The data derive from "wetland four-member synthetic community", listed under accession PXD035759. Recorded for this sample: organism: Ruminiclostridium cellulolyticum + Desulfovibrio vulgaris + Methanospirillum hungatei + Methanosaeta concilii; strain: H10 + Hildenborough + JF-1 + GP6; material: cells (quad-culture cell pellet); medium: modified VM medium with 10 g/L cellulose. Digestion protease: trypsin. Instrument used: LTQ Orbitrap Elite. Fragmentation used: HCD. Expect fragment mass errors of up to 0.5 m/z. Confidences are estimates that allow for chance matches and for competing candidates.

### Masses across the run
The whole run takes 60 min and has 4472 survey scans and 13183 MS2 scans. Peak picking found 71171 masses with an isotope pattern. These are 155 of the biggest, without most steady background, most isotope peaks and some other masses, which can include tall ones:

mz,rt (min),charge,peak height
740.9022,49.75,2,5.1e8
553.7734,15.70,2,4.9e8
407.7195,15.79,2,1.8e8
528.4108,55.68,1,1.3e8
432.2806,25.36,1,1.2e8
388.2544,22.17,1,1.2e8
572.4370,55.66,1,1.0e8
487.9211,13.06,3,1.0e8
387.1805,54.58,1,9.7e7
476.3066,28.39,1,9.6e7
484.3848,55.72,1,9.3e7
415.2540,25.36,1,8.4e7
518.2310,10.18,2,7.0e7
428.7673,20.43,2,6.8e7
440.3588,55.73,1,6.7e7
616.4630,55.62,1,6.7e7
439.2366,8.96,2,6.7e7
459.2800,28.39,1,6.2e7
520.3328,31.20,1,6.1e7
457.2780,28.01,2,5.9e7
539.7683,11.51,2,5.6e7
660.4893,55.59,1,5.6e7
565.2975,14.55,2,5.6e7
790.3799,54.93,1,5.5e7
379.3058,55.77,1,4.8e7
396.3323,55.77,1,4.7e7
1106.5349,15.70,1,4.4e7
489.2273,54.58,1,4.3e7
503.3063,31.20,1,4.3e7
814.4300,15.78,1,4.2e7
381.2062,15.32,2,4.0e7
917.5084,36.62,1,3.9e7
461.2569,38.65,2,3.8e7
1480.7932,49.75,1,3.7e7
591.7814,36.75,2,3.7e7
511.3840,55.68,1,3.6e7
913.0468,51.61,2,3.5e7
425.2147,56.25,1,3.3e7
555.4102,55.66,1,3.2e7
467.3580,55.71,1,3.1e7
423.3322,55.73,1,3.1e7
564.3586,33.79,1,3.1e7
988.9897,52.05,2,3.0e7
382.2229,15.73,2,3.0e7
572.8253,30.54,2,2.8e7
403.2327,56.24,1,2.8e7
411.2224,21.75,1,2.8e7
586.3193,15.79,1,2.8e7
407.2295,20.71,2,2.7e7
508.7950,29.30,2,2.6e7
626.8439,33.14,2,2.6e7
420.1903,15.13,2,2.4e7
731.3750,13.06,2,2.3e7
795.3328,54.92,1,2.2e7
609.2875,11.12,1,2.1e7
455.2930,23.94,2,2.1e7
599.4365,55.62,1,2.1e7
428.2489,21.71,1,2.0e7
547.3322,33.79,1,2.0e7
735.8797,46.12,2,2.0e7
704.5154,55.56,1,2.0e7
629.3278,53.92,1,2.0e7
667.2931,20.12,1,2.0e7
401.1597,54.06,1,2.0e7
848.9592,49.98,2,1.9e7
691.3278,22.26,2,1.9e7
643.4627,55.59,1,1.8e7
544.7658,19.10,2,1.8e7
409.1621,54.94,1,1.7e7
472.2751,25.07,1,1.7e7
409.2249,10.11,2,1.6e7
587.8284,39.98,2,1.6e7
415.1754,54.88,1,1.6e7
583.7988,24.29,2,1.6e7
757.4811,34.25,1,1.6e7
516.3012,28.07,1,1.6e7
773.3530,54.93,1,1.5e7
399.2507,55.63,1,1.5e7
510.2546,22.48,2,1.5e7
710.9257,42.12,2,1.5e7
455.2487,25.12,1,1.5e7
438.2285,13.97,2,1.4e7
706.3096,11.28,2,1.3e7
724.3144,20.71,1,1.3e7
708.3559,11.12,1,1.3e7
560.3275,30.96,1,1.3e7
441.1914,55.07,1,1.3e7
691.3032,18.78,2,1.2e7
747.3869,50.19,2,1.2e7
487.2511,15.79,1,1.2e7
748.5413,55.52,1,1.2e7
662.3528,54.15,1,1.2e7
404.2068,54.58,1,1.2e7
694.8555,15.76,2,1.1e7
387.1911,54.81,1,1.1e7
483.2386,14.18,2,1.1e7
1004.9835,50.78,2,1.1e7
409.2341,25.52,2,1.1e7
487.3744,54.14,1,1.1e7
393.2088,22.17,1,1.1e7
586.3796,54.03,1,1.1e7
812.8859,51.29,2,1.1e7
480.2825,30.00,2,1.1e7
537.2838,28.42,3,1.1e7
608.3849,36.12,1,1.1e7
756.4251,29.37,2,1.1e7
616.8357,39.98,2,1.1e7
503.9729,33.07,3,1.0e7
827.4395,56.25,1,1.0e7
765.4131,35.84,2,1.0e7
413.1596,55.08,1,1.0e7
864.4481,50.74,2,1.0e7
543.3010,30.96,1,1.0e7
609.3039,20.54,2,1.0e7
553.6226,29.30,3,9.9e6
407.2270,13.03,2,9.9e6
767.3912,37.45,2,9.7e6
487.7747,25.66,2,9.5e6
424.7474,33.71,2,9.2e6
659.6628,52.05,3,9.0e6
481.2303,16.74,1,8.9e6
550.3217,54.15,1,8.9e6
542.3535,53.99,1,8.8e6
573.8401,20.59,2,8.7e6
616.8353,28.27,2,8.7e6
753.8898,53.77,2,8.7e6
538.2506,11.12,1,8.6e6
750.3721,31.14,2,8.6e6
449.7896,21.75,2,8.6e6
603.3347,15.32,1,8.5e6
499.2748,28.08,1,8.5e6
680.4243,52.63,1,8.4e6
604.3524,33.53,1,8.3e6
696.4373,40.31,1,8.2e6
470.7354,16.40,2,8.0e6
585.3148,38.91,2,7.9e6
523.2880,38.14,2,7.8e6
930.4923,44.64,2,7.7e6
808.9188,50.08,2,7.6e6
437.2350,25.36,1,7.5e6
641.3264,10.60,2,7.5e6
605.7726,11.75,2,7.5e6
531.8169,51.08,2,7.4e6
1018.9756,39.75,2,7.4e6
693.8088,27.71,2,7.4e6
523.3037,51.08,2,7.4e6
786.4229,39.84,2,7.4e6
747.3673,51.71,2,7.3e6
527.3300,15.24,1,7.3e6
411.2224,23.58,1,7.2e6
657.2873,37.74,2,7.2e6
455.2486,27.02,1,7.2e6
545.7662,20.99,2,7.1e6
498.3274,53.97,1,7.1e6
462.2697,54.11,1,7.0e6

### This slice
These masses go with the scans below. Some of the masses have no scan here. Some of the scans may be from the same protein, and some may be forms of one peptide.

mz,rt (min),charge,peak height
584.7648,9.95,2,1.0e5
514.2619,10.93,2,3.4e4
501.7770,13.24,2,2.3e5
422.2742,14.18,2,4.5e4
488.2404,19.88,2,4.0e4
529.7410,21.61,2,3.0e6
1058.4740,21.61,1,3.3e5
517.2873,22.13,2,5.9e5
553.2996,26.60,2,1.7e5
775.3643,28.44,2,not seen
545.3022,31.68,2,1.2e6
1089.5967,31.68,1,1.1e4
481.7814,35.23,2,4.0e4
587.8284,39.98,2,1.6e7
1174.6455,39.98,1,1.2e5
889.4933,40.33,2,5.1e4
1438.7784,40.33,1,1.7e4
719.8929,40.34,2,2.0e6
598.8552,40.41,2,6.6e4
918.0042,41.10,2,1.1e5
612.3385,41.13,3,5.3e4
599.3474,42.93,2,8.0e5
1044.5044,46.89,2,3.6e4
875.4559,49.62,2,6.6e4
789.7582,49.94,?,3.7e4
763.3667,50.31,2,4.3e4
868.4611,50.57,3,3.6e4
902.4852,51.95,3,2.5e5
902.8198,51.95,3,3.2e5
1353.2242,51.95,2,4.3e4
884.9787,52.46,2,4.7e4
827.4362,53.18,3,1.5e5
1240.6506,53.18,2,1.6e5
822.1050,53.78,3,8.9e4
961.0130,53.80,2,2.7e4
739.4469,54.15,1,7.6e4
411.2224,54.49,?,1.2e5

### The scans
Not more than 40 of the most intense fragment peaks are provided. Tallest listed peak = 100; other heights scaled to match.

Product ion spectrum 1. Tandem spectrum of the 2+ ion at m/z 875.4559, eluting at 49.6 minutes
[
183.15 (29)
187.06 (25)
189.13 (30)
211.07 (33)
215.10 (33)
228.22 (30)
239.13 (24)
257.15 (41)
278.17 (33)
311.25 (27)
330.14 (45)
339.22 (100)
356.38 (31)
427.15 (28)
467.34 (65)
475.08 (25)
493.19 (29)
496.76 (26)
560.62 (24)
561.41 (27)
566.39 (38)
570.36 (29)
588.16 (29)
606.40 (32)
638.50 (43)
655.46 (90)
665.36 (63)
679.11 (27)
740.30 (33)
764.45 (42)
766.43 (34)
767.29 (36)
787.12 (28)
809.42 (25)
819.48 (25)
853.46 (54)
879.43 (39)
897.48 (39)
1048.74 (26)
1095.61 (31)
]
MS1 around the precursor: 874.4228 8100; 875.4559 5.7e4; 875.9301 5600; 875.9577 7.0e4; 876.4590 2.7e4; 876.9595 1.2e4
Peptide: LTIDYYGAPTPIQQVA [0.90]
From: Ribosome-recycling factor (frr, B8I6D5)
Peaks accounted for: 187.06 (a2); 189.13 (y2); 215.10 (b2); 311.25 (b3-NH3); 606.40 (b5); 655.46 (y6); 809.42 (b7-NH3); 853.46 (y8); 879.43 (b8-H2O); 897.48 (b8); 1095.61 (b10)

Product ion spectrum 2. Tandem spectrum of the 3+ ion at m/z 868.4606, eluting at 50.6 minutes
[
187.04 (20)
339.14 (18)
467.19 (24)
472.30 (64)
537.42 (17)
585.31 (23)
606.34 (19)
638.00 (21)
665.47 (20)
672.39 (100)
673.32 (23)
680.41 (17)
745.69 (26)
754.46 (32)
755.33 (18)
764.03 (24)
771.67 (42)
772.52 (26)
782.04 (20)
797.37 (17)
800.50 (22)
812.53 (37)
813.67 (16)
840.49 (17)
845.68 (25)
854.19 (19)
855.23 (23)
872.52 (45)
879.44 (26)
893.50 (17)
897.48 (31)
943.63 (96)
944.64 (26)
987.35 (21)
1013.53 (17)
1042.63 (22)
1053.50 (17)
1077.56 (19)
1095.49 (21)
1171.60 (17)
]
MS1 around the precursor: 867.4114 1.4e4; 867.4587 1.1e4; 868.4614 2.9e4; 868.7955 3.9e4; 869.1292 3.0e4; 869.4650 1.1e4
Relative to scan 1, the neutral mass is about 853.46 Da heavier. Recurring here: that scan's b5, b8 and b10. Shifted by that mass: scan 1's y2 to 1042.63 (y10 here).
Peptide: LTIDYYGAPTPIQQVATVSIPEAR [0.90]
From: Ribosome-recycling factor (frr, B8I6D5)
Peaks accounted for: 472.30 (y4); 585.31 (y5); 606.34 (b5); 672.39 (y6); 673.32 (y6 iso1); 754.46 (y7-NH3 or y14^2); 771.67 (y7); 772.52 (y7 iso1); 854.19 (y16^2); 872.52 (y8); 879.44 (b8-H2O); 897.48 (b8); 943.63 (y9); 944.64 (y9 iso1); 1042.63 (y10); 1077.56 (b10-H2O); 1095.49 (b10)

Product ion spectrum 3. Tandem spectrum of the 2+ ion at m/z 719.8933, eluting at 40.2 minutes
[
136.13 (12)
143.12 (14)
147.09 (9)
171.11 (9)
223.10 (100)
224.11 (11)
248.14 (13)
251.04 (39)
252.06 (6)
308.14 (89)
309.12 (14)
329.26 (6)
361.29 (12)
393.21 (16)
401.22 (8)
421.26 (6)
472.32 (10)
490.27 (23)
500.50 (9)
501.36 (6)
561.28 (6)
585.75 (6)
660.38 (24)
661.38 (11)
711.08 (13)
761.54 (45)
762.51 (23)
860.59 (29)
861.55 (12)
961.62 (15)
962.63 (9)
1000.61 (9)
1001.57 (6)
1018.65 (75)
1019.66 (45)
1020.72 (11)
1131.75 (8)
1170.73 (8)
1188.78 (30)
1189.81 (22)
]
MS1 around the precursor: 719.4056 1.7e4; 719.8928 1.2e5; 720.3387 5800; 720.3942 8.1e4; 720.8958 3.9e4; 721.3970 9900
Peptide: SYGLGTVTGIEITK [0.99]
From: SpoIID/LytB domain protein (Ccel_0527, B8I6L7)
Peaks accounted for: 136.13 (immonium Y); 147.09 (y1); 223.10 (a2); 248.14 (y2); 251.04 (b2); 308.14 (b3); 361.29 (y3); 393.21 (a4); 421.26 (b4); 472.32 (y4-H2O or y9-H2O^2); 490.27 (y4); 561.28 (b6-H2O); 660.38 (y6 or b7-H2O); 711.08 (precursor-H2O^2); 761.54 (y7); 762.51 (y7 iso1); 860.59 (y8); 861.55 (y8 iso1); 961.62 (y9); 962.63 (y9 iso1); 1000.61 (y10-H2O); 1018.65 (y10); 1019.66 (y10 iso1); 1131.75 (y11); 1170.73 (y12-H2O); 1188.78 (y12); 1189.81 (y12 iso1)

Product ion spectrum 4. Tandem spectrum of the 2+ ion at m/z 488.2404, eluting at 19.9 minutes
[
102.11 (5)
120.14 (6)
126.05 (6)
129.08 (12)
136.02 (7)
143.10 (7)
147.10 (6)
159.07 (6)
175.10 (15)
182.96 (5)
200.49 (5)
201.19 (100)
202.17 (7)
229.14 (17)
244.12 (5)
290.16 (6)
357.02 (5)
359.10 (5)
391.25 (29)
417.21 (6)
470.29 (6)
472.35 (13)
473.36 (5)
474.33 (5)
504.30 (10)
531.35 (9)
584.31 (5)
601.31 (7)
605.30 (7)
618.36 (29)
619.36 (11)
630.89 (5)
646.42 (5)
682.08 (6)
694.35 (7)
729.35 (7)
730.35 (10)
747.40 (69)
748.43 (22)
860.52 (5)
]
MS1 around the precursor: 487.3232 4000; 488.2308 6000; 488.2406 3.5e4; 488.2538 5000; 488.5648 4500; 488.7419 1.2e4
Peptide: DIQ[Deamidated]NITDR [0.75] / DIQN[Deamidated]ITDR [0.25]
These differ only in where the modification sits.
From: Ribosome-recycling factor (frr, B8I6D5)
Peaks accounted for (best match): 175.10 (y1); 201.19 (a2); 229.14 (b2); 290.16 (y2); 391.25 (y3); 472.35 (b4); 473.36 (b4 iso1); 504.30 (y4); 601.31 (y5-NH3); 618.36 (y5); 619.36 (y5 iso1); 729.35 (y6-H2O); 730.35 (y6-NH3); 747.40 (y6); 748.43 (y6 iso1); 860.52 (y7)

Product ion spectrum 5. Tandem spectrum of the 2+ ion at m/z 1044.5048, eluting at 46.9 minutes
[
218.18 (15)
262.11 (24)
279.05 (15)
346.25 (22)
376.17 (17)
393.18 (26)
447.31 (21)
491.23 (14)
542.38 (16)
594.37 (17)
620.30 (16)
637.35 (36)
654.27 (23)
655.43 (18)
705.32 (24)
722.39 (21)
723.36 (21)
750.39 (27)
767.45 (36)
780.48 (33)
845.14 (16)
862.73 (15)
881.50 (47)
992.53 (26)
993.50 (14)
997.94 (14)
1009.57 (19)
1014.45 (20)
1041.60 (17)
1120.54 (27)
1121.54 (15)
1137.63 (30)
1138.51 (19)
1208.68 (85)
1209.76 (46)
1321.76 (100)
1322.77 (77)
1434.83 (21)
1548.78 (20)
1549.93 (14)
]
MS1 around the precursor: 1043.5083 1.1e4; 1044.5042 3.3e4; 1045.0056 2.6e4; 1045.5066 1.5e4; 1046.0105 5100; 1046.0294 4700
Peptide: YDNFNILAQQTGEFTQAK [0.99]
From: Periplasmic binding protein/LacI transcriptional regulator (Ccel_1223, B8I0K4)
Peaks accounted for: 218.18 (y2); 262.11 (b2-NH3); 279.05 (b2); 346.25 (y3); 376.17 (b3-NH3); 393.18 (b3); 447.31 (y4); 594.37 (y5); 637.35 (b5-NH3); 654.27 (b5); 705.32 (y6-H2O); 750.39 (b6-NH3); 767.45 (b6); 780.48 (y7); 881.50 (y8); 992.53 (y9-NH3); 993.50 (y9-NH3 iso1); 1009.57 (y9); 1120.54 (y10-NH3); 1121.54 (y10-NH3 iso1); 1137.63 (y10); 1138.51 (y10 iso1); 1208.68 (y11); 1209.76 (y11 iso1); 1321.76 (y12); 1322.77 (y12 iso1); 1434.83 (y13); 1548.78 (y14); 1549.93 (y14 iso1)

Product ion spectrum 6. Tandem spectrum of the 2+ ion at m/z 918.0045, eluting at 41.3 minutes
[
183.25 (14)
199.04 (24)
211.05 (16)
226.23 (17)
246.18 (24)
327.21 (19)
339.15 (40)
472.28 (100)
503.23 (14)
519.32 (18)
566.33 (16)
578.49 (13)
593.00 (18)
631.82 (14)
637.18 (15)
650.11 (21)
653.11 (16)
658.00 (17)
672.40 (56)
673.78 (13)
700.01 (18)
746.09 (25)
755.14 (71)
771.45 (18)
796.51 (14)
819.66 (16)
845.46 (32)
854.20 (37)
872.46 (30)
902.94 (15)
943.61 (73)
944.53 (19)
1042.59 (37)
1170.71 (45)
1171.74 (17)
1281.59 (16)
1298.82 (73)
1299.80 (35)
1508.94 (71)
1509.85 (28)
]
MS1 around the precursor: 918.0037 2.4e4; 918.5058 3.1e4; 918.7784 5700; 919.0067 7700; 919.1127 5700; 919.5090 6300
Compared with scan 2, the neutral mass is about 768.37 Da lighter. Recurring here: that scan's y4, y6, y7, y8, y9, y10 and y16^2. Shifted by that mass: scan 2's b10 to 327.21 (b4 here).
Peptide: GAPTPIQQVATVSIPEAR [0.99]
From: Ribosome-recycling factor (frr, B8I6D5)
Peaks accounted for: 226.23 (b3); 246.18 (y2); 327.21 (b4); 472.28 (y4); 519.32 (b6-H2O); 650.11 (y12^2); 672.40 (y6); 746.09 (y14-H2O^2); 755.14 (y14^2); 771.45 (y7); 796.51 (y15-H2O^2); 854.20 (y16^2); 872.46 (y8); 943.61 (y9); 944.53 (y9 iso1); 1042.59 (y10); 1170.71 (y11); 1171.74 (y11 iso1); 1298.82 (y12); 1299.80 (y12 iso1); 1508.94 (y14); 1509.85 (y14 iso1)

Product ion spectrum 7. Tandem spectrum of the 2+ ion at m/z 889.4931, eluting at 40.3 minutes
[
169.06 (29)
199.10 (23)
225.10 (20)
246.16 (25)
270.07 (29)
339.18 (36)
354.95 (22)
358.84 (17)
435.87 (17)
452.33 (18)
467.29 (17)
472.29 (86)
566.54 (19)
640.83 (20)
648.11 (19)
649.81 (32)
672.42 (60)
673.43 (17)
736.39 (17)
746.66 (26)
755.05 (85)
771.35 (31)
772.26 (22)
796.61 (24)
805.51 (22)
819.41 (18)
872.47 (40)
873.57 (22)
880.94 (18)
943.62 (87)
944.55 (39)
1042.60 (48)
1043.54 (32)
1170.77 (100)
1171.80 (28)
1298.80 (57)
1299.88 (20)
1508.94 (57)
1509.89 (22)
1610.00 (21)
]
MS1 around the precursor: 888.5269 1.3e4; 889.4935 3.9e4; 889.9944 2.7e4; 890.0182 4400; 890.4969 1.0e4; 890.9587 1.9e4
Compared with scan 6, the neutral mass is about 57.02 Da lighter. Shared peaks include that scan's y8, y9, y10, y11, y12, y12^2, y14 and y14^2. Shifted by that mass: that scan's b3 to 169.06 (b2 here), b4 to 270.07 (b3 here).
Peptide: APTPIQQVATVSIPEAR [0.99]
From: Ribosome-recycling factor (frr, B8I6D5)
Peaks accounted for: 169.06 (b2); 246.16 (y2); 270.07 (b3); 339.18 (a4); 452.33 (a5); 472.29 (y4); 640.83 (y12-H2O^2); 649.81 (y12^2); 672.42 (y6); 673.43 (y6 iso1); 736.39 (b7); 755.05 (y14^2); 771.35 (y7); 796.61 (y15-H2O^2); 805.51 (y15^2); 872.47 (y8); 873.57 (y8 iso1); 943.62 (y9); 944.55 (y9 iso1); 1042.60 (y10); 1043.54 (y10 iso1); 1170.77 (y11); 1171.80 (y11 iso1); 1298.80 (y12); 1299.88 (y12 iso1); 1508.94 (y14); 1509.89 (y14 iso1); 1610.00 (y15)

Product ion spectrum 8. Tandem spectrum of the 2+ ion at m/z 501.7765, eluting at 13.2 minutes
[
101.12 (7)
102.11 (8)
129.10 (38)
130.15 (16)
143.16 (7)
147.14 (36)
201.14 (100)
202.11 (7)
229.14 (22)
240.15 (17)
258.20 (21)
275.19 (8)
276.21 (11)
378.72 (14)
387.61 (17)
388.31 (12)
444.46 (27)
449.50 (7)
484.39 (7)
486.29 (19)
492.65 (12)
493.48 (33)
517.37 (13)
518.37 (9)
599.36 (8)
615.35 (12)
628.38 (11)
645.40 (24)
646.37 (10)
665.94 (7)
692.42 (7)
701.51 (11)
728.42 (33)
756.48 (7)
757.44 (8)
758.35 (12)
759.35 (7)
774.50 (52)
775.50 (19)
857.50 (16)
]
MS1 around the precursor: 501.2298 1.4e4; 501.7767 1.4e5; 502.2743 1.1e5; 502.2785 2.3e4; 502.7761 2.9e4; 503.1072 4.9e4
Peptide: DIEKEIQK [0.98]
From: Ribosome-recycling factor (frr, B8I6D5)
Peaks accounted for: 129.10 (y1-H2O); 147.14 (y1); 201.14 (a2); 229.14 (b2); 258.20 (y2-NH3); 275.19 (y2); 378.72 (y6-H2O^2); 388.31 (y3); 444.46 (y7^2); 486.29 (b4); 492.65 (precursor-H2O^2); 517.37 (y4); 615.35 (b5); 628.38 (y5-NH3); 645.40 (y5); 646.37 (y5 iso1); 728.42 (b6); 756.48 (y6-H2O); 757.44 (y6-NH3); 774.50 (y6); 775.50 (y6 iso1)

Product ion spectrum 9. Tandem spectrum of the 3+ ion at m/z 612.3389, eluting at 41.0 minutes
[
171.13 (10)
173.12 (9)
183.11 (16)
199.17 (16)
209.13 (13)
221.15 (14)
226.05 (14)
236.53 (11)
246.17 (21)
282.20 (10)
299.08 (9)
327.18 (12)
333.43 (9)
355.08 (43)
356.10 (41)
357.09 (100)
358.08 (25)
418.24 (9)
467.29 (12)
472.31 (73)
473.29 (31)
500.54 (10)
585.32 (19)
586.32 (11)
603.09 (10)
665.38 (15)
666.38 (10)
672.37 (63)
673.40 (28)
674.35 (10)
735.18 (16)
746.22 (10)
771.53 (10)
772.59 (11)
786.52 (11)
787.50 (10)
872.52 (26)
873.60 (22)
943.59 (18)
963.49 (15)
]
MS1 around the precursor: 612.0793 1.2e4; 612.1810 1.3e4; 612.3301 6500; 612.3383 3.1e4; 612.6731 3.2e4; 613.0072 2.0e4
The same neutral mass as scan 6, at another charge and at about the same time. The peaks in common include that scan's b3, b4, y2, y4, y6, y7, y8 and y9.
Peptide: GAPTPIQQVATVSIPEAR [0.99]
From: Ribosome-recycling factor (frr, B8I6D5)
Peaks accounted for: 226.05 (b3); 246.17 (y2); 327.18 (b4); 472.31 (y4); 473.29 (y4 iso1); 585.32 (y5); 665.38 (b7); 672.37 (y6); 673.40 (y6 iso1); 771.53 (y7); 786.52 (b16-H2O^2); 872.52 (y8); 943.59 (y9); 963.49 (b10)

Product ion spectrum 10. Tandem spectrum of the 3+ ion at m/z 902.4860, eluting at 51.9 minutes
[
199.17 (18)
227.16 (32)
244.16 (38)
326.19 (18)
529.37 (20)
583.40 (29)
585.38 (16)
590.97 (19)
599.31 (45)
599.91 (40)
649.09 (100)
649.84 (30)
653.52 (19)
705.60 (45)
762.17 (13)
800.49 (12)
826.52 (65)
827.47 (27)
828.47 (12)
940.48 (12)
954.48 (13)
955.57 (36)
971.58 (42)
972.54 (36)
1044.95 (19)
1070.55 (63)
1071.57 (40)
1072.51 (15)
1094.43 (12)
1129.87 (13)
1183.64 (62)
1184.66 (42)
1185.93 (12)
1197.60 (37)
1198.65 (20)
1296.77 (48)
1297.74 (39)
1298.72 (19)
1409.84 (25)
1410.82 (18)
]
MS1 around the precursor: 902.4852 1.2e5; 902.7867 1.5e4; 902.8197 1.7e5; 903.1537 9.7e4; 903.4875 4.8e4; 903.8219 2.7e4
Peptide: VGLAQALM[Oxidation]GNPEVLILDEPTVGLDPK [0.90]
From: ABC transporter related (Ccel_0295, B8I5A2)
Peaks accounted for: 227.16 (y2-NH3); 244.16 (y2); 529.37 (y5); 599.31 (b12^2); 649.09 (b13^2 or y12^2); 653.52 (b7); 705.60 (y13^2 or b14^2); 762.17 (b15^2); 800.49 (b8); 826.52 (y8); 827.47 (y8 iso1); 940.48 (b18^2); 954.48 (b10-NH3); 955.57 (y9); 971.58 (b10); 1070.55 (y10); 1071.57 (y10 iso1); 1183.64 (y11); 1184.66 (y11 iso1); 1197.60 (b12); 1198.65 (b12 iso1); 1296.77 (y12); 1297.74 (y12 iso1); 1409.84 (y13 or b14)

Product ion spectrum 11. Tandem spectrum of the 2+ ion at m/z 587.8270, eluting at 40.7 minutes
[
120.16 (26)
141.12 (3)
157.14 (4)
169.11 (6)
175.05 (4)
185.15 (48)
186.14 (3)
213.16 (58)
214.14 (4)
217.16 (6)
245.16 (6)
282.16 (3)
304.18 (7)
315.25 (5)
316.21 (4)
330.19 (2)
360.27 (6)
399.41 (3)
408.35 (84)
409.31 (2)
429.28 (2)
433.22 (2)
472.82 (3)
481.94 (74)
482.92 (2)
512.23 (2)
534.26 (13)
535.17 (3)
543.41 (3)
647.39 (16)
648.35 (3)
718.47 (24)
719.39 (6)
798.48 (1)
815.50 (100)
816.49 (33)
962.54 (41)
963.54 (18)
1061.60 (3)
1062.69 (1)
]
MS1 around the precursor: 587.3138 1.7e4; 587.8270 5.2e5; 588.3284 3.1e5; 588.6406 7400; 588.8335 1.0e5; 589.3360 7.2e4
Peptide: LVFPALTEER [0.99]
From: Ribosome-recycling factor (frr, B8I6D5)
Peaks accounted for: 120.16 (immonium F); 157.14 (y1-H2O); 175.05 (y1); 185.15 (a2); 213.16 (b2); 304.18 (y2); 315.25 (y5-H2O^2); 360.27 (b3); 399.41 (y7-H2O^2); 408.35 (y7^2); 429.28 (a4); 433.22 (y3); 472.82 (y8-H2O^2); 481.94 (y8^2); 534.26 (y4); 535.17 (y4 iso1); 647.39 (y5); 648.35 (y5 iso1); 718.47 (y6); 719.39 (y6 iso1); 798.48 (y7-NH3); 815.50 (y7); 816.49 (y7 iso1); 962.54 (y8); 963.54 (y8 iso1); 1061.60 (y9); 1062.69 (y9 iso1)

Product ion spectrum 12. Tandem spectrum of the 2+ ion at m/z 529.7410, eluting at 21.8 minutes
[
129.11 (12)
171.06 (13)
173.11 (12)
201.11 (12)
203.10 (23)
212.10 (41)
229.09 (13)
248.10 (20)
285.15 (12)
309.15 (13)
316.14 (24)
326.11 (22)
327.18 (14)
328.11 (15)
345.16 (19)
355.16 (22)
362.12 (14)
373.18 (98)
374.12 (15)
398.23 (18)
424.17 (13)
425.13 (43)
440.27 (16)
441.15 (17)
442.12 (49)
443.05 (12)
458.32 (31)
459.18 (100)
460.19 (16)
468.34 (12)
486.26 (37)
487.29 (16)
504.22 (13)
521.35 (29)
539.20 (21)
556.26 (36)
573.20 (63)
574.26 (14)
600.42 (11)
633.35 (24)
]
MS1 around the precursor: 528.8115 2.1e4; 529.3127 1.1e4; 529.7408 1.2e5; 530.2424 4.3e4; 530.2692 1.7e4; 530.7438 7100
Peptide: SDIGINPNND [0.99]
From: Ribosome-recycling factor (frr, B8I6D5)
Peaks accounted for: 203.10 (b2); 248.10 (y2); 316.14 (b3); 345.16 (a4); 355.16 (b4-H2O); 362.12 (y3); 373.18 (b4); 374.12 (b4 iso1); 441.15 (y4-H2O); 442.12 (y4-NH3); 443.05 (y4-NH3 iso1); 459.18 (y4); 460.19 (y4 iso1); 468.34 (b5-H2O); 486.26 (b5); 487.29 (b5 iso1); 573.20 (y5); 574.26 (y5 iso1); 600.42 (b6)

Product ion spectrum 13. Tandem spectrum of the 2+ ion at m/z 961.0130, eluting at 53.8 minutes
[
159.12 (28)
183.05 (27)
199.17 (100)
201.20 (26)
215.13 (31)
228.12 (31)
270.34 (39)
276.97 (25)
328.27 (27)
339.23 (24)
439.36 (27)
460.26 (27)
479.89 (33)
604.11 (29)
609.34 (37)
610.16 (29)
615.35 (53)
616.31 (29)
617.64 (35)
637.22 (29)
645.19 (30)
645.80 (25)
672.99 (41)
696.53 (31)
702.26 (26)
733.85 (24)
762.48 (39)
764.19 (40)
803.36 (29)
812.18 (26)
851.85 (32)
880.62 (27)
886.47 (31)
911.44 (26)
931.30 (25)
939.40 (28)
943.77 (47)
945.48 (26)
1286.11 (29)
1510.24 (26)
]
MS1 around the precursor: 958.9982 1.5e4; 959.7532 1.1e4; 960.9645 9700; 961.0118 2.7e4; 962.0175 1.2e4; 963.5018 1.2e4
Peptide: none found

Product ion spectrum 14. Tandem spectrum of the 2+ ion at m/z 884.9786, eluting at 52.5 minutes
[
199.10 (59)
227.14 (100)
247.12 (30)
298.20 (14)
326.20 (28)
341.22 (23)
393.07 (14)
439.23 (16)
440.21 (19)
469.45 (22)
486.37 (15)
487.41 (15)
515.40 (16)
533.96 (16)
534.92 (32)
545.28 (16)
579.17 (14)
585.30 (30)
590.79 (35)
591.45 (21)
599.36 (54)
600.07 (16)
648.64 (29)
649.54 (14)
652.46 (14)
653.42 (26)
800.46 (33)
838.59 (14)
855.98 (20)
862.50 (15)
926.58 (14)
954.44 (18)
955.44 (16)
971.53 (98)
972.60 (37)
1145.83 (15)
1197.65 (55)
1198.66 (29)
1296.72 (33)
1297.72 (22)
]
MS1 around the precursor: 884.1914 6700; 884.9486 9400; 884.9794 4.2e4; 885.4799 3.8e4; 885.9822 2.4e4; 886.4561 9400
Against scan 10, the neutral mass is about 936.49 Da lighter. The peaks in common include scan 10's b7, b8, b10 and b12. Moved by the same mass: scan 10's y11 to 247.12 (y2 here).
Peptide: VGLAQALM[Oxidation]GNPEVLILD [0.99]
From: ABC transporter related (Ccel_0295, B8I5A2)
Peaks accounted for: 247.12 (y2); 341.22 (b4); 469.45 (b5); 653.42 (b7); 800.46 (b8); 954.44 (b10-NH3); 971.53 (b10); 972.60 (b10 iso1); 1197.65 (b12); 1198.66 (b12 iso1); 1296.72 (b13); 1297.72 (b13 iso1)

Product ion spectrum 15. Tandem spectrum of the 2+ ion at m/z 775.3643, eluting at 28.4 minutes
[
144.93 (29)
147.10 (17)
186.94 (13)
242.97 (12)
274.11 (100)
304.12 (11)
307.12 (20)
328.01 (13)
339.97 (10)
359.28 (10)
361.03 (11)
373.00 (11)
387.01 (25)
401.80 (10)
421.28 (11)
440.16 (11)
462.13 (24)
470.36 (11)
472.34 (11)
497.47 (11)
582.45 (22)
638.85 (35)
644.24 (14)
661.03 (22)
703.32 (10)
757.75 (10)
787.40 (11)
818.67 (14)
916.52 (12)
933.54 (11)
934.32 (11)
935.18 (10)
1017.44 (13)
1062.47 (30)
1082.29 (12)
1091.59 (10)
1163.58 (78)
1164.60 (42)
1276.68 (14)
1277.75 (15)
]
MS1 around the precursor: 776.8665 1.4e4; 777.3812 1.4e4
Peptide: SGEITEDDLKDAEK [0.99]
From: Ribosome-recycling factor (frr, B8I6D5)
Peaks accounted for: 144.93 (b2); 147.10 (y1); 274.11 (b3); 359.28 (a4); 387.01 (b4); 462.13 (y4); 470.36 (b5-H2O); 582.45 (y10^2); 638.85 (y11^2); 703.32 (y6); 933.54 (y8); 1062.47 (y9); 1163.58 (y10); 1164.60 (y10 iso1); 1276.68 (y11)

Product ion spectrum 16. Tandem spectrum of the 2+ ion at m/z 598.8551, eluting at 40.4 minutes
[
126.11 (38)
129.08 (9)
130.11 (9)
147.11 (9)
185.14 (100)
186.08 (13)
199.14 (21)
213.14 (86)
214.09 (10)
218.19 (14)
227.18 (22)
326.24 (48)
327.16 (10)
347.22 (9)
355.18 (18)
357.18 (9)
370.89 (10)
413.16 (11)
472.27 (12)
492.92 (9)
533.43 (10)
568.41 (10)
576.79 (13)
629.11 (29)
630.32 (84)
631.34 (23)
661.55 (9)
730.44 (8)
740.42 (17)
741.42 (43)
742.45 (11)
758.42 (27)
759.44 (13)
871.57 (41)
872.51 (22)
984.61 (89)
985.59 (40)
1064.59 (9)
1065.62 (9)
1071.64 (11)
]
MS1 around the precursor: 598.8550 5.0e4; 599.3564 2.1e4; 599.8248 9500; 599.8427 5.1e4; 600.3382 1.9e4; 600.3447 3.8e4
Peptide: VILIQPWEAK [0.99]
From: Ribosome-recycling factor (frr, B8I6D5)
Peaks accounted for: 129.08 (y1-H2O); 147.11 (y1); 185.14 (a2); 213.14 (b2); 218.19 (y2); 326.24 (b3); 347.22 (y3); 370.89 (y6-H2O^2); 492.92 (y8^2); 533.43 (y4); 630.32 (y5); 631.34 (y5 iso1); 740.42 (y6-H2O); 741.42 (y6-NH3); 742.45 (y6-NH3 iso1); 758.42 (y6); 759.44 (y6 iso1); 871.57 (y7); 872.51 (y7 iso1); 984.61 (y8); 985.59 (y8 iso1)

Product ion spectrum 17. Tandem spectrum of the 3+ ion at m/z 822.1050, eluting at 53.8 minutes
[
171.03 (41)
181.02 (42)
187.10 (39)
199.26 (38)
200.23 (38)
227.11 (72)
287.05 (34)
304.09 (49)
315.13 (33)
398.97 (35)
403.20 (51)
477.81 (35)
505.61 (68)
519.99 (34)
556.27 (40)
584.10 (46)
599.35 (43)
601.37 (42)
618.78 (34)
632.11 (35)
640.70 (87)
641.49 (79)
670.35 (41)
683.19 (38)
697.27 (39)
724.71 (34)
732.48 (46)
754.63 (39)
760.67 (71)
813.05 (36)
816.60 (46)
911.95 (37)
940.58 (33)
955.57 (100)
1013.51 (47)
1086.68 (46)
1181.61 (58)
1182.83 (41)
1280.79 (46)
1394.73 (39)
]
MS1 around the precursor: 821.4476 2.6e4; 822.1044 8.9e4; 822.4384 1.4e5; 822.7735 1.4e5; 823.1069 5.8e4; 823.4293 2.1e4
Peptide: VGLAQALMGNPEVLILDEPTVGLD [0.90]
From: ABC transporter related (Ccel_0295, B8I5A2)
Peaks accounted for: 304.09 (y3); 403.20 (y4); 601.37 (y6); 632.11 (b13-H2O^2); 640.70 (b13^2); 697.27 (b14^2); 955.57 (b10); 1181.61 (b12); 1280.79 (b13)

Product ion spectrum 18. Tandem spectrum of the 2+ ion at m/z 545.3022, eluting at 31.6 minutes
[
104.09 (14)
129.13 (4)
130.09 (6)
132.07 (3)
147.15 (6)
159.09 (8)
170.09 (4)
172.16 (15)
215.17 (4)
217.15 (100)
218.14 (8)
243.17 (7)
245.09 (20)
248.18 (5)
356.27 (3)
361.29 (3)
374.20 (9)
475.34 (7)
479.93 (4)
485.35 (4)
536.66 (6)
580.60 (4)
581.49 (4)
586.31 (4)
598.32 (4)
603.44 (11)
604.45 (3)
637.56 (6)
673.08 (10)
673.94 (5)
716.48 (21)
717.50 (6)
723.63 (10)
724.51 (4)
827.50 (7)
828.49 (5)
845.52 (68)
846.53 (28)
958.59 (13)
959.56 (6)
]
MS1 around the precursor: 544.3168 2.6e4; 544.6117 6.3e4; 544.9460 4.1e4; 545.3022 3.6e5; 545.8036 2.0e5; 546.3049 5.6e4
Peptide: MIEIQNLTK [0.99]
From: ABC transporter related (Ccel_0295, B8I5A2)
Peaks accounted for: 129.13 (y1-H2O); 130.09 (y1-NH3); 147.15 (y1); 217.15 (a2); 245.09 (b2); 248.18 (y2); 356.27 (b3-H2O); 361.29 (y3); 374.20 (b3); 475.34 (y4); 479.93 (y8^2); 586.31 (y5-NH3); 598.32 (b5-NH3); 603.44 (y5); 604.45 (y5 iso1); 716.48 (y6); 717.50 (y6 iso1); 827.50 (y7-H2O); 845.52 (y7); 846.53 (y7 iso1); 958.59 (y8); 959.56 (y8 iso1)

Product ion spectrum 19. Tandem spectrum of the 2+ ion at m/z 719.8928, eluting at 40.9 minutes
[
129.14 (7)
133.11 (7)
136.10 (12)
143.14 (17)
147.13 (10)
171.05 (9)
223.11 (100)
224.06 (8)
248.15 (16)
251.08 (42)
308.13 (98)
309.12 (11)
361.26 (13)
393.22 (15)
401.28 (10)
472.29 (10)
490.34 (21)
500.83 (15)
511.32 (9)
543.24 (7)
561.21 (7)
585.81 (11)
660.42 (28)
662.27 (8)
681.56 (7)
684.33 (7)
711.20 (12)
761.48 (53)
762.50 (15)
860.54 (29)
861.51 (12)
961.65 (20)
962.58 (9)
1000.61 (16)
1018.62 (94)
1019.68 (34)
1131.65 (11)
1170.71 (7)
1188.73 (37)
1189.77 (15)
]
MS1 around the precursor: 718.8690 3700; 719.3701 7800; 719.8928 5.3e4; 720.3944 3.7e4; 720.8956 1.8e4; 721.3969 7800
The same precursor as scan 3. Shared peaks include that scan's y3, y4, y7, y8, y9, y10, y11 and y12.
Peptide: SYGLGTVTGIEITK [0.99]
From: SpoIID/LytB domain protein (Ccel_0527, B8I6L7)
Peaks accounted for: 129.14 (y1-H2O); 136.10 (immonium Y); 147.13 (y1); 223.11 (a2); 248.15 (y2); 251.08 (b2); 308.13 (b3); 361.26 (y3); 393.22 (a4); 472.29 (y4-H2O or y9-H2O^2); 490.34 (y4); 500.83 (y10-H2O^2); 561.21 (b6-H2O); 660.42 (y6); 711.20 (precursor-H2O^2); 761.48 (y7); 762.50 (y7 iso1); 860.54 (y8); 861.51 (y8 iso1); 961.65 (y9); 962.58 (y9 iso1); 1000.61 (y10-H2O); 1018.62 (y10); 1019.68 (y10 iso1); 1131.65 (y11); 1170.71 (y12-H2O); 1188.73 (y12); 1189.77 (y12 iso1)

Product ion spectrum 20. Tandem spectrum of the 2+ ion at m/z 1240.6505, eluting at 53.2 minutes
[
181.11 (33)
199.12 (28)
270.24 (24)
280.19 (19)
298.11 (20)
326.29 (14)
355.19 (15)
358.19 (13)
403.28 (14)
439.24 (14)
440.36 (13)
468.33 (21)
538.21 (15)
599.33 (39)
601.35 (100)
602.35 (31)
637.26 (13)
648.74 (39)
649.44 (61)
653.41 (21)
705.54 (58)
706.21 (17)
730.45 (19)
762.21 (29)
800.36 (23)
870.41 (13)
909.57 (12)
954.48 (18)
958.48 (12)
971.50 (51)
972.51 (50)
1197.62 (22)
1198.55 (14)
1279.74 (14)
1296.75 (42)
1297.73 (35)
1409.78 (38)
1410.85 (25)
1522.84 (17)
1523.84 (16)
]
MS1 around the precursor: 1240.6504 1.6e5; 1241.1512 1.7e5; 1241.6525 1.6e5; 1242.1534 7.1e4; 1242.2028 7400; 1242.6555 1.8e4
Compared with scan 17, the neutral mass is about 15.99 Da heavier. The peaks in common include scan 17's y4 and y6. Moved by the same mass: that scan's b10 to 971.50, b12 to 1197.62, b13 to 1296.75.
Peptide: VGLAQALM[Oxidation]GNPEVLILDEPTVGLD [0.90]
From: ABC transporter related (Ccel_0295, B8I5A2)
Peaks accounted for: 270.24 (b3); 403.28 (y4); 601.35 (y6); 602.35 (y6 iso1); 653.41 (b7); 730.45 (y7); 800.36 (b8); 954.48 (b10-NH3); 958.48 (y9); 971.50 (b10); 1197.62 (b12); 1198.55 (b12 iso1); 1279.74 (b13-NH3); 1296.75 (b13); 1297.73 (b13 iso1); 1409.78 (b14); 1410.85 (b14 iso1); 1522.84 (b15); 1523.84 (b15 iso1)

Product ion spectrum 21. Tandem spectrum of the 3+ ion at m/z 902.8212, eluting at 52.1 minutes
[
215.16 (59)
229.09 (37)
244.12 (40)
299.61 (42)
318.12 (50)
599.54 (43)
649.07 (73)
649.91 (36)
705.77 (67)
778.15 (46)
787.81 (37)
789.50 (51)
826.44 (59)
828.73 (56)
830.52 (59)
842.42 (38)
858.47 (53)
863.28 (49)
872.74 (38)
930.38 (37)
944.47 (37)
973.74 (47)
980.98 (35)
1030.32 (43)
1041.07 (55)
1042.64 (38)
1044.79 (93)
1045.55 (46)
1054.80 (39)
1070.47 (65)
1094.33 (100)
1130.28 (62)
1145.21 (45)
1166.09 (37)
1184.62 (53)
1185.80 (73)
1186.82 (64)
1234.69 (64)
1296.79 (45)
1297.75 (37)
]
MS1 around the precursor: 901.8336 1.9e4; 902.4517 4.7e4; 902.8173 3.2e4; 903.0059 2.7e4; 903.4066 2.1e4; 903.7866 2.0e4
Peptide: VGLAQALM[Oxidation]GNPEVLILDEPTVGLDPK picked at isotope +1 [0.40]
From: ABC transporter related (Ccel_0295, B8I5A2), if the peptide is right
Peaks accounted for: 244.12 (y2); 649.07 (b13^2); 705.77 (y13^2 or b14^2); 826.44 (y8); 1070.47 (y10); 1296.79 (y12); 1297.75 (y12 iso1)

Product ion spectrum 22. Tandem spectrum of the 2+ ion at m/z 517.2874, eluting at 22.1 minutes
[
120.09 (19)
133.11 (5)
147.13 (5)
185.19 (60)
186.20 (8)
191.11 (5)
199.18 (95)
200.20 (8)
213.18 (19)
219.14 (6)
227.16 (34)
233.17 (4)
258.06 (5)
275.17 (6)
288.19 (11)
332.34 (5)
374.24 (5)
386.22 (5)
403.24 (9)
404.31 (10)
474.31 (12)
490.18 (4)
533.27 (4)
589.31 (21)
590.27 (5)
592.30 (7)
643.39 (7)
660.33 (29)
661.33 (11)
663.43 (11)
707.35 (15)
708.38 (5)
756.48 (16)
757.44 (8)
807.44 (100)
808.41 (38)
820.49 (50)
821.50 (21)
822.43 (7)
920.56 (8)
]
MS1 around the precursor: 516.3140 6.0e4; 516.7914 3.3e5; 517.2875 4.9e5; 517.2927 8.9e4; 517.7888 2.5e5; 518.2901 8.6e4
Peptide: LIFADAQQK [0.99]
From: Periplasmic binding protein/LacI transcriptional regulator (Ccel_1223, B8I0K4)
Peaks accounted for: 120.09 (immonium F); 147.13 (y1); 199.18 (a2); 227.16 (b2); 258.06 (y2-NH3); 275.17 (y2); 374.24 (b3); 386.22 (y3-NH3); 403.24 (y3); 404.31 (y7^2); 474.31 (y4); 589.31 (y5); 590.27 (y5 iso1); 643.39 (y6-NH3); 660.33 (y6); 661.33 (y6 iso1); 807.44 (y7); 808.41 (y7 iso1); 920.56 (y8)

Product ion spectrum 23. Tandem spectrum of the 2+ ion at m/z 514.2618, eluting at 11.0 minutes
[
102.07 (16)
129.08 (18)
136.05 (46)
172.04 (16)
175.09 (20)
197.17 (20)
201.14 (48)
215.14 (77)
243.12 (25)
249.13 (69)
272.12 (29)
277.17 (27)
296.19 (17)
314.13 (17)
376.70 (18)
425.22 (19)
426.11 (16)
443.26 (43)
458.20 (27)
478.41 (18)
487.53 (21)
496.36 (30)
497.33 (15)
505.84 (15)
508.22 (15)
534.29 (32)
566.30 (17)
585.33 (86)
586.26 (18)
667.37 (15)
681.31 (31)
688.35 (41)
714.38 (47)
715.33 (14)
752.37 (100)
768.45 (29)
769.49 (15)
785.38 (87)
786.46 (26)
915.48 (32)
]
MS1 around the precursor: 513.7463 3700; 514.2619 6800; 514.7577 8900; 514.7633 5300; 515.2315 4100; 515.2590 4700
Peptide: EIAEAAGNPR [0.99]
From: Methylated-DNA--protein-cysteine methyltransferase (Ccel_1140, B8HZZ7)
Peaks accounted for: 102.07 (a1); 175.09 (y1); 215.14 (a2); 243.12 (b2); 272.12 (y2); 296.19 (b3-H2O); 314.13 (b3); 425.22 (b4-H2O or y4-H2O); 443.26 (y4 or b4); 585.33 (y6); 586.26 (y6 iso1); 714.38 (y7); 715.33 (y7 iso1); 768.45 (y8-NH3); 769.49 (y8-NH3 iso1); 785.38 (y8); 786.46 (y8 iso1)

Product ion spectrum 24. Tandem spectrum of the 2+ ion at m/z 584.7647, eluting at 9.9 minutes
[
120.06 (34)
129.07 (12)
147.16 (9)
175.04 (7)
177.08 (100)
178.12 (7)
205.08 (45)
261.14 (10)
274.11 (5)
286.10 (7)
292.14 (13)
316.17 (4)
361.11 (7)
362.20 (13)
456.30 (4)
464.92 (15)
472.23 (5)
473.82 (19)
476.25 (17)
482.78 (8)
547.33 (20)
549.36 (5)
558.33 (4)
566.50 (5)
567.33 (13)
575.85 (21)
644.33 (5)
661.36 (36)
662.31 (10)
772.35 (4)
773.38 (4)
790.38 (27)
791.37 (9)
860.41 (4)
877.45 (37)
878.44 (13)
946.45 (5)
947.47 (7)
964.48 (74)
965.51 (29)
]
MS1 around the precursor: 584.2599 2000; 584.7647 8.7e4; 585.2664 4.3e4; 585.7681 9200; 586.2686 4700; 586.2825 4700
Peptide: GFSSENANTNK [0.99]
From: SpoIID/LytB domain protein (Ccel_0527, B8I6L7)
Peaks accounted for: 120.06 (immonium F); 129.07 (y1-H2O); 147.16 (y1); 177.08 (a2); 205.08 (b2); 261.14 (y2); 292.14 (b3); 361.11 (b4-H2O); 362.20 (y3); 473.82 (y9-H2O^2); 476.25 (y4); 482.78 (y9^2); 547.33 (y5); 575.85 (precursor-H2O^2); 644.33 (y6-NH3); 661.36 (y6); 662.31 (y6 iso1); 772.35 (y7-H2O); 773.38 (y7-NH3); 790.38 (y7); 791.37 (y7 iso1); 860.41 (y8-NH3); 877.45 (y8); 878.44 (y8 iso1); 946.45 (y9-H2O); 947.47 (y9-NH3); 964.48 (y9); 965.51 (y9 iso1)

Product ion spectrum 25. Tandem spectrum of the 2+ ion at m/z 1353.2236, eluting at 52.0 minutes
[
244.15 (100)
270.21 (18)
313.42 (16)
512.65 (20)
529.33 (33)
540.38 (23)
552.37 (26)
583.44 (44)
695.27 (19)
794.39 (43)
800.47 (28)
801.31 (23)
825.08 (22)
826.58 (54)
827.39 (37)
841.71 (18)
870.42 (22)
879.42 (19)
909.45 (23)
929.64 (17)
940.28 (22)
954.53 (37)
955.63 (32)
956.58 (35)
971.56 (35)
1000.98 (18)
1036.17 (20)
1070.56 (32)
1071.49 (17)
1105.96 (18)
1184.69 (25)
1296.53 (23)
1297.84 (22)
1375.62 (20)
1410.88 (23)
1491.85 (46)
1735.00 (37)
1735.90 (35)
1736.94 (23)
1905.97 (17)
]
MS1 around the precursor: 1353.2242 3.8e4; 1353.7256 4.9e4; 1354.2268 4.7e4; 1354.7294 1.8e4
The same neutral mass as scan 10, at another charge and at about the same time. Shared peaks include that scan's b8, b10, y2, y5, y8 and y10.
Peptide: VGLAQALM[Oxidation]GNPEVLILDEPTVGLDPK [0.90]
From: ABC transporter related (Ccel_0295, B8I5A2)
Peaks accounted for: 244.15 (y2); 270.21 (b3); 529.33 (y5); 540.38 (b6); 800.47 (b8); 826.58 (y8); 827.39 (y8 iso1); 954.53 (b10-NH3); 971.56 (b10); 1070.56 (y10); 1071.49 (y10 iso1); 1491.85 (y14-NH3); 1735.00 (y16); 1735.90 (y16 iso1); 1905.97 (y18)

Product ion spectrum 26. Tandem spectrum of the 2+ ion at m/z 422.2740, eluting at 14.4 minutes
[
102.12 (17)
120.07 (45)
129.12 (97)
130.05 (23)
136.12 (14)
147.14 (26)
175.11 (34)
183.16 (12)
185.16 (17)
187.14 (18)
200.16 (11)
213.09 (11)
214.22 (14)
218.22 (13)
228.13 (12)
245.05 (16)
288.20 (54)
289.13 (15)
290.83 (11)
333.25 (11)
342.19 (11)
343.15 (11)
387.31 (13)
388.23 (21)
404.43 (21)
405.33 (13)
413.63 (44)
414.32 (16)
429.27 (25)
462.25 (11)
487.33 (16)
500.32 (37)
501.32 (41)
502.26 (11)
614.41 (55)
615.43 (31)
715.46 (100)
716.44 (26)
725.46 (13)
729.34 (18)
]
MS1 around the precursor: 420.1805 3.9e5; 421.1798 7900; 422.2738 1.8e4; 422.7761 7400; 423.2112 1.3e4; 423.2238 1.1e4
Peptide: KTINVLR [0.99]
From: Ribosome-recycling factor (frr, B8I6D5)
Peaks accounted for: 175.11 (y1); 213.09 (b2-NH3); 288.20 (y2); 343.15 (b3); 387.31 (y3); 413.63 (precursor-H2O^2); 429.27 (a4); 501.32 (y4); 502.26 (y4 iso1); 614.41 (y5); 715.46 (y6); 716.44 (y6 iso1)

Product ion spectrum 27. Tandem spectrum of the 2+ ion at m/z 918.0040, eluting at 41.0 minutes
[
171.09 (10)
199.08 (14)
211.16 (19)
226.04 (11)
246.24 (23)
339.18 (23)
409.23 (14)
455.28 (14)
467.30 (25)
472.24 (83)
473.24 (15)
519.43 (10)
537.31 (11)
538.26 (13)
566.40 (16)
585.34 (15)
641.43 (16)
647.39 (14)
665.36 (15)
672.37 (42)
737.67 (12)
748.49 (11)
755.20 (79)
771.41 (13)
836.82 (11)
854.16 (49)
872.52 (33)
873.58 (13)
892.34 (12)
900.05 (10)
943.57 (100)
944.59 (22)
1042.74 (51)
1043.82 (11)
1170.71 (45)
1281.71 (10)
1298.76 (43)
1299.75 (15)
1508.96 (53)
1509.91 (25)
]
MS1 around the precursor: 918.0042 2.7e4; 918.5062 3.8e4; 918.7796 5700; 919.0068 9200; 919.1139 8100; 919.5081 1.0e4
The same precursor as scan 6 and at about the same time. The peaks in common include scan 6's y8, y9, y10, y11, y12, y14, y14^2 and y16^2.
Peptide: GAPTPIQQVATVSIPEAR [0.99]
From: Ribosome-recycling factor (frr, B8I6D5)
Peaks accounted for: 226.04 (b3); 246.24 (y2); 455.28 (y4-NH3); 472.24 (y4); 473.24 (y4 iso1); 519.43 (b6-H2O); 537.31 (b6); 585.34 (y5); 647.39 (b7-H2O); 665.36 (b7); 672.37 (y6); 755.20 (y14^2); 771.41 (y7); 854.16 (y16^2); 872.52 (y8); 873.58 (y8 iso1); 943.57 (y9); 944.59 (y9 iso1); 1042.74 (y10); 1043.82 (y10 iso1); 1170.71 (y11); 1281.71 (y12-NH3); 1298.76 (y12); 1299.75 (y12 iso1); 1508.96 (y14); 1509.91 (y14 iso1)

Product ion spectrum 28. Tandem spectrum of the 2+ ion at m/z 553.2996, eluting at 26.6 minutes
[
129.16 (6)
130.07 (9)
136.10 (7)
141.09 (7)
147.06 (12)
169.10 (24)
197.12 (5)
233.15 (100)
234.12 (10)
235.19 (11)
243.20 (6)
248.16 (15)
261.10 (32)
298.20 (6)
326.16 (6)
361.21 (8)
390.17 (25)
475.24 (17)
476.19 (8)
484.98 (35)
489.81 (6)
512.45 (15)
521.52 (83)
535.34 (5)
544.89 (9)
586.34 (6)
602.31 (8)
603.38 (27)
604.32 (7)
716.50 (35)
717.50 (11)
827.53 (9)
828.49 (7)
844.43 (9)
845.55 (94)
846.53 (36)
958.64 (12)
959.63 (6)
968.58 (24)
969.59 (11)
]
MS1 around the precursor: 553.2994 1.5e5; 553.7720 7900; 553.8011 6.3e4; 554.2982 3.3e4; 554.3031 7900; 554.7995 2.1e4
Against scan 18, this peptide measures about 15.99 Da heavier. Recurring here: scan 18's y1, y2, y3, y4, y5, y6, y7 and y8. Moved by the same mass: scan 18's b2 to 261.10, b3 to 390.17.
Peptide: M[Oxidation]IEIQNLTK [0.99]
From: ABC transporter related (Ccel_0295, B8I5A2)
Peaks accounted for: 129.16 (y1-H2O); 130.07 (y1-NH3); 147.06 (y1); 233.15 (a2); 243.20 (b2-H2O); 248.16 (y2); 261.10 (b2); 361.21 (y3); 390.17 (b3); 475.24 (y4); 586.34 (y5-NH3); 603.38 (y5); 604.32 (y5 iso1); 716.50 (y6); 717.50 (y6 iso1); 827.53 (y7-H2O); 845.55 (y7); 846.53 (y7 iso1); 958.64 (y8); 959.63 (y8 iso1)

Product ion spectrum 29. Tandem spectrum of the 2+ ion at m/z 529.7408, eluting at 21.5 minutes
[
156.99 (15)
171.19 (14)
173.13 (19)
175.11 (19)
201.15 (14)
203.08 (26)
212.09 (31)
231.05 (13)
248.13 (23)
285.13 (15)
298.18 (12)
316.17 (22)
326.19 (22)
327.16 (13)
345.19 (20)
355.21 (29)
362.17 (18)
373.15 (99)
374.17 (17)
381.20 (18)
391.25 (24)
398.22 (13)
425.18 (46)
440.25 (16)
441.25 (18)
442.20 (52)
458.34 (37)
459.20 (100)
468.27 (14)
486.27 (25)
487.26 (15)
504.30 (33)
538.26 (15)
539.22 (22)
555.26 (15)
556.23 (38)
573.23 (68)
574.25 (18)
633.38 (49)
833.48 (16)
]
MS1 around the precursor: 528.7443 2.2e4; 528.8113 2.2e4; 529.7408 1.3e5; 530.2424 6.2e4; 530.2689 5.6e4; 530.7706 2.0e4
The same precursor as scan 12 and at about the same time. Shared peaks include scan 12's b2, b3, b4, b5, y2, y3, y4 and y5.
Peptide: SDIGINPNND [0.99]
From: Ribosome-recycling factor (frr, B8I6D5)
Peaks accounted for: 175.11 (a2); 203.08 (b2); 231.05 (y2-NH3); 248.13 (y2); 298.18 (b3-H2O); 316.17 (b3); 345.19 (a4); 355.21 (b4-H2O); 362.17 (y3); 373.15 (b4); 374.17 (b4 iso1); 442.20 (y4-NH3); 459.20 (y4); 468.27 (b5-H2O); 486.27 (b5); 555.26 (y5-H2O); 556.23 (y5-NH3); 573.23 (y5); 574.25 (y5 iso1)

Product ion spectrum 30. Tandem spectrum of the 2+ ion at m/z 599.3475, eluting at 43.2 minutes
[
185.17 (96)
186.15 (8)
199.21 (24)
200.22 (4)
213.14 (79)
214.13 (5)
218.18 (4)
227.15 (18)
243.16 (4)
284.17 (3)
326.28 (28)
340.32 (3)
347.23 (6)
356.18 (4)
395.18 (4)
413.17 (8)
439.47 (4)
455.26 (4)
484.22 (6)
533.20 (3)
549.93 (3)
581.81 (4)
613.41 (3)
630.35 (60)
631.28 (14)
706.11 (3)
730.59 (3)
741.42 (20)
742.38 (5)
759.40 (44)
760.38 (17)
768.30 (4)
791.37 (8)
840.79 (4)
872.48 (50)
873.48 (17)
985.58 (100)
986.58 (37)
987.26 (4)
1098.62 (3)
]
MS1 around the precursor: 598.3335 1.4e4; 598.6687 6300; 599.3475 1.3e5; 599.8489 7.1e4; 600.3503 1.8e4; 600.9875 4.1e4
Relative to scan 16, this peptide measures about 0.98 Da heavier. Shared peaks include scan 16's b2, b3, y2, y3, y4 and y5.
Peptide: VILIQ[Deamidated]PWEAK [0.98]
From: Ribosome-recycling factor (frr, B8I6D5)
Peaks accounted for: 185.17 (a2); 213.14 (b2); 218.18 (y2); 326.28 (b3); 347.23 (y3); 439.47 (b4); 533.20 (y4); 549.93 (y9^2); 613.41 (y5-NH3); 630.35 (y5); 631.28 (y5 iso1); 741.42 (y6-H2O); 759.40 (y6); 760.38 (y6 iso1); 872.48 (y7); 873.48 (y7 iso1); 985.58 (y8); 986.58 (y8 iso1); 1098.62 (y9)

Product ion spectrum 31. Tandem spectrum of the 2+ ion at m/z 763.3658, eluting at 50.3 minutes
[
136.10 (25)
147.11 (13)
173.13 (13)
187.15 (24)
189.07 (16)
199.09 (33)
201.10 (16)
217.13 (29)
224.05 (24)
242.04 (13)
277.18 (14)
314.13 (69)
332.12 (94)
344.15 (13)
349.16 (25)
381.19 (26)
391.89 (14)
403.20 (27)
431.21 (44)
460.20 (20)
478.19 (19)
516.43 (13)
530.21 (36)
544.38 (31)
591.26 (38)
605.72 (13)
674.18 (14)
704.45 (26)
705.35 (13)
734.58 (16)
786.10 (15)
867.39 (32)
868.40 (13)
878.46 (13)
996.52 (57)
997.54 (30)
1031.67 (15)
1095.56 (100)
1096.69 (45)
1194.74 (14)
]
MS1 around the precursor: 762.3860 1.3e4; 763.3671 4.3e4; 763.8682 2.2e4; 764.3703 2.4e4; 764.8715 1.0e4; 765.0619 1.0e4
Peptide: DTDVVEYIIESDK [0.99]
From: ABC transporter related (Ccel_0295, B8I5A2)
Peaks accounted for: 136.10 (immonium Y); 147.11 (y1); 189.07 (a2); 199.09 (b2-H2O); 217.13 (b2); 314.13 (b3-H2O); 332.12 (b3); 349.16 (y3); 403.20 (a4); 431.21 (b4); 460.20 (y4-H2O); 478.19 (y4); 530.21 (b5); 591.26 (y5); 704.45 (y6); 705.35 (y6 iso1); 867.39 (y7); 868.40 (y7 iso1); 996.52 (y8); 997.54 (y8 iso1); 1095.56 (y9); 1096.69 (y9 iso1); 1194.74 (y10)

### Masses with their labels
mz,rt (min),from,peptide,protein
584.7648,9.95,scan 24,GFSSENANTNK,SpoIID/LytB domain protein (B8I6L7)
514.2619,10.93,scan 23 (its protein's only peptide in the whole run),EIAEAAGNPR,Methylated-DNA--protein-cysteine methyltransferase (B8HZZ7) (rests on one peptide)
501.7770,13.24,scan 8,DIEKEIQK,frr
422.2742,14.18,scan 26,KTINVLR,frr
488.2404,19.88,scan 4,DIQ[Deamidated]NITDR (site uncertain),frr
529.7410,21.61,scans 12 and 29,SDIGINPNND,frr
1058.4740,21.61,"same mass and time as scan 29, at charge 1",SDIGINPNND,frr
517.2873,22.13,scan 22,LIFADAQQK,Periplasmic binding protein/LacI transcriptional regulator (B8I0K4)
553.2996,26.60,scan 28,M[Oxidation]IEIQNLTK,ABC transporter related (B8I5A2)
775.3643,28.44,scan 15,SGEITEDDLKDAEK,frr
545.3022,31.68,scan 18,MIEIQNLTK,ABC transporter related (B8I5A2)
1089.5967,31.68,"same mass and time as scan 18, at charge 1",MIEIQNLTK,ABC transporter related (B8I5A2)
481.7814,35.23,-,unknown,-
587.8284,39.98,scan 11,LVFPALTEER,frr
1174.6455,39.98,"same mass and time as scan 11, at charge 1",LVFPALTEER,frr
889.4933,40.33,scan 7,APTPIQQVATVSIPEAR,frr
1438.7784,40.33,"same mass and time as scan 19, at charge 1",SYGLGTVTGIEITK,SpoIID/LytB domain protein (B8I6L7)
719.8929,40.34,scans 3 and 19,SYGLGTVTGIEITK,SpoIID/LytB domain protein (B8I6L7)
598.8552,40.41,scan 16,VILIQPWEAK,frr
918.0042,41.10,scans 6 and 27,GAPTPIQQVATVSIPEAR,frr
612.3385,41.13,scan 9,GAPTPIQQVATVSIPEAR,frr
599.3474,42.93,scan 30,VILIQ[Deamidated]PWEAK,frr
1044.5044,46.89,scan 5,YDNFNILAQQTGEFTQAK,Periplasmic binding protein/LacI transcriptional regulator (B8I0K4)
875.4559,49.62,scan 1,LTIDYYGAPTPIQQVA,frr
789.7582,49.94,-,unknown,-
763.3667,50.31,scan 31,DTDVVEYIIESDK,ABC transporter related (B8I5A2)
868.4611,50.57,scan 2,LTIDYYGAPTPIQQVATVSIPEAR,frr
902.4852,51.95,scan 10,VGLAQALM[Oxidation]GNPEVLILDEPTVGLDPK,ABC transporter related (B8I5A2)
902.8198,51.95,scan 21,VGLAQALM[Oxidation]GNPEVLILDEPTVGLDPK picked at isotope +1 (only a guess),"ABC transporter related (B8I5A2), if the peptide is right"
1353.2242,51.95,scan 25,VGLAQALM[Oxidation]GNPEVLILDEPTVGLDPK,ABC transporter related (B8I5A2)
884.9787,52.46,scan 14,VGLAQALM[Oxidation]GNPEVLILD,ABC transporter related (B8I5A2)
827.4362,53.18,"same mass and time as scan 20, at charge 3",VGLAQALM[Oxidation]GNPEVLILDEPTVGLD,ABC transporter related (B8I5A2)
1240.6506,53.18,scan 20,VGLAQALM[Oxidation]GNPEVLILDEPTVGLD,ABC transporter related (B8I5A2)
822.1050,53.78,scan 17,VGLAQALMGNPEVLILDEPTVGLD,ABC transporter related (B8I5A2)
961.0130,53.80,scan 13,unknown,-
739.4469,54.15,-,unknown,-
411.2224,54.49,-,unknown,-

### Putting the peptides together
- Scans 1, 2, 4, 6, 7, 8, 9, 11, 12, 15, 16, 26, 27, 29 and 30: 11 peptides of Ribosome-recycling factor (frr, B8I6D5). These scans cover residues 15-21, 40-73, 77-94, 100-109 and 145-166 of its 185 residues.
- Scans 3, 19 and 24: 2 peptides of SpoIID/LytB domain protein (Ccel_0527, B8I6L7). These scans cover residues 303-313 and 388-401 of its 546 residues.
- Scans 5 and 22: 2 peptides of Periplasmic binding protein/LacI transcriptional regulator (Ccel_1223, B8I0K4). These scans cover residues 83-91 and 209-226 of its 342 residues.
- Scans 10, 14, 17, 18, 20, 25, 28 and 31: 5 peptides of ABC transporter related (Ccel_0295, B8I5A2). These scans cover residues 1-9, 141-166 and 259-271 of its 315 residues. Scan 21 may belong here too.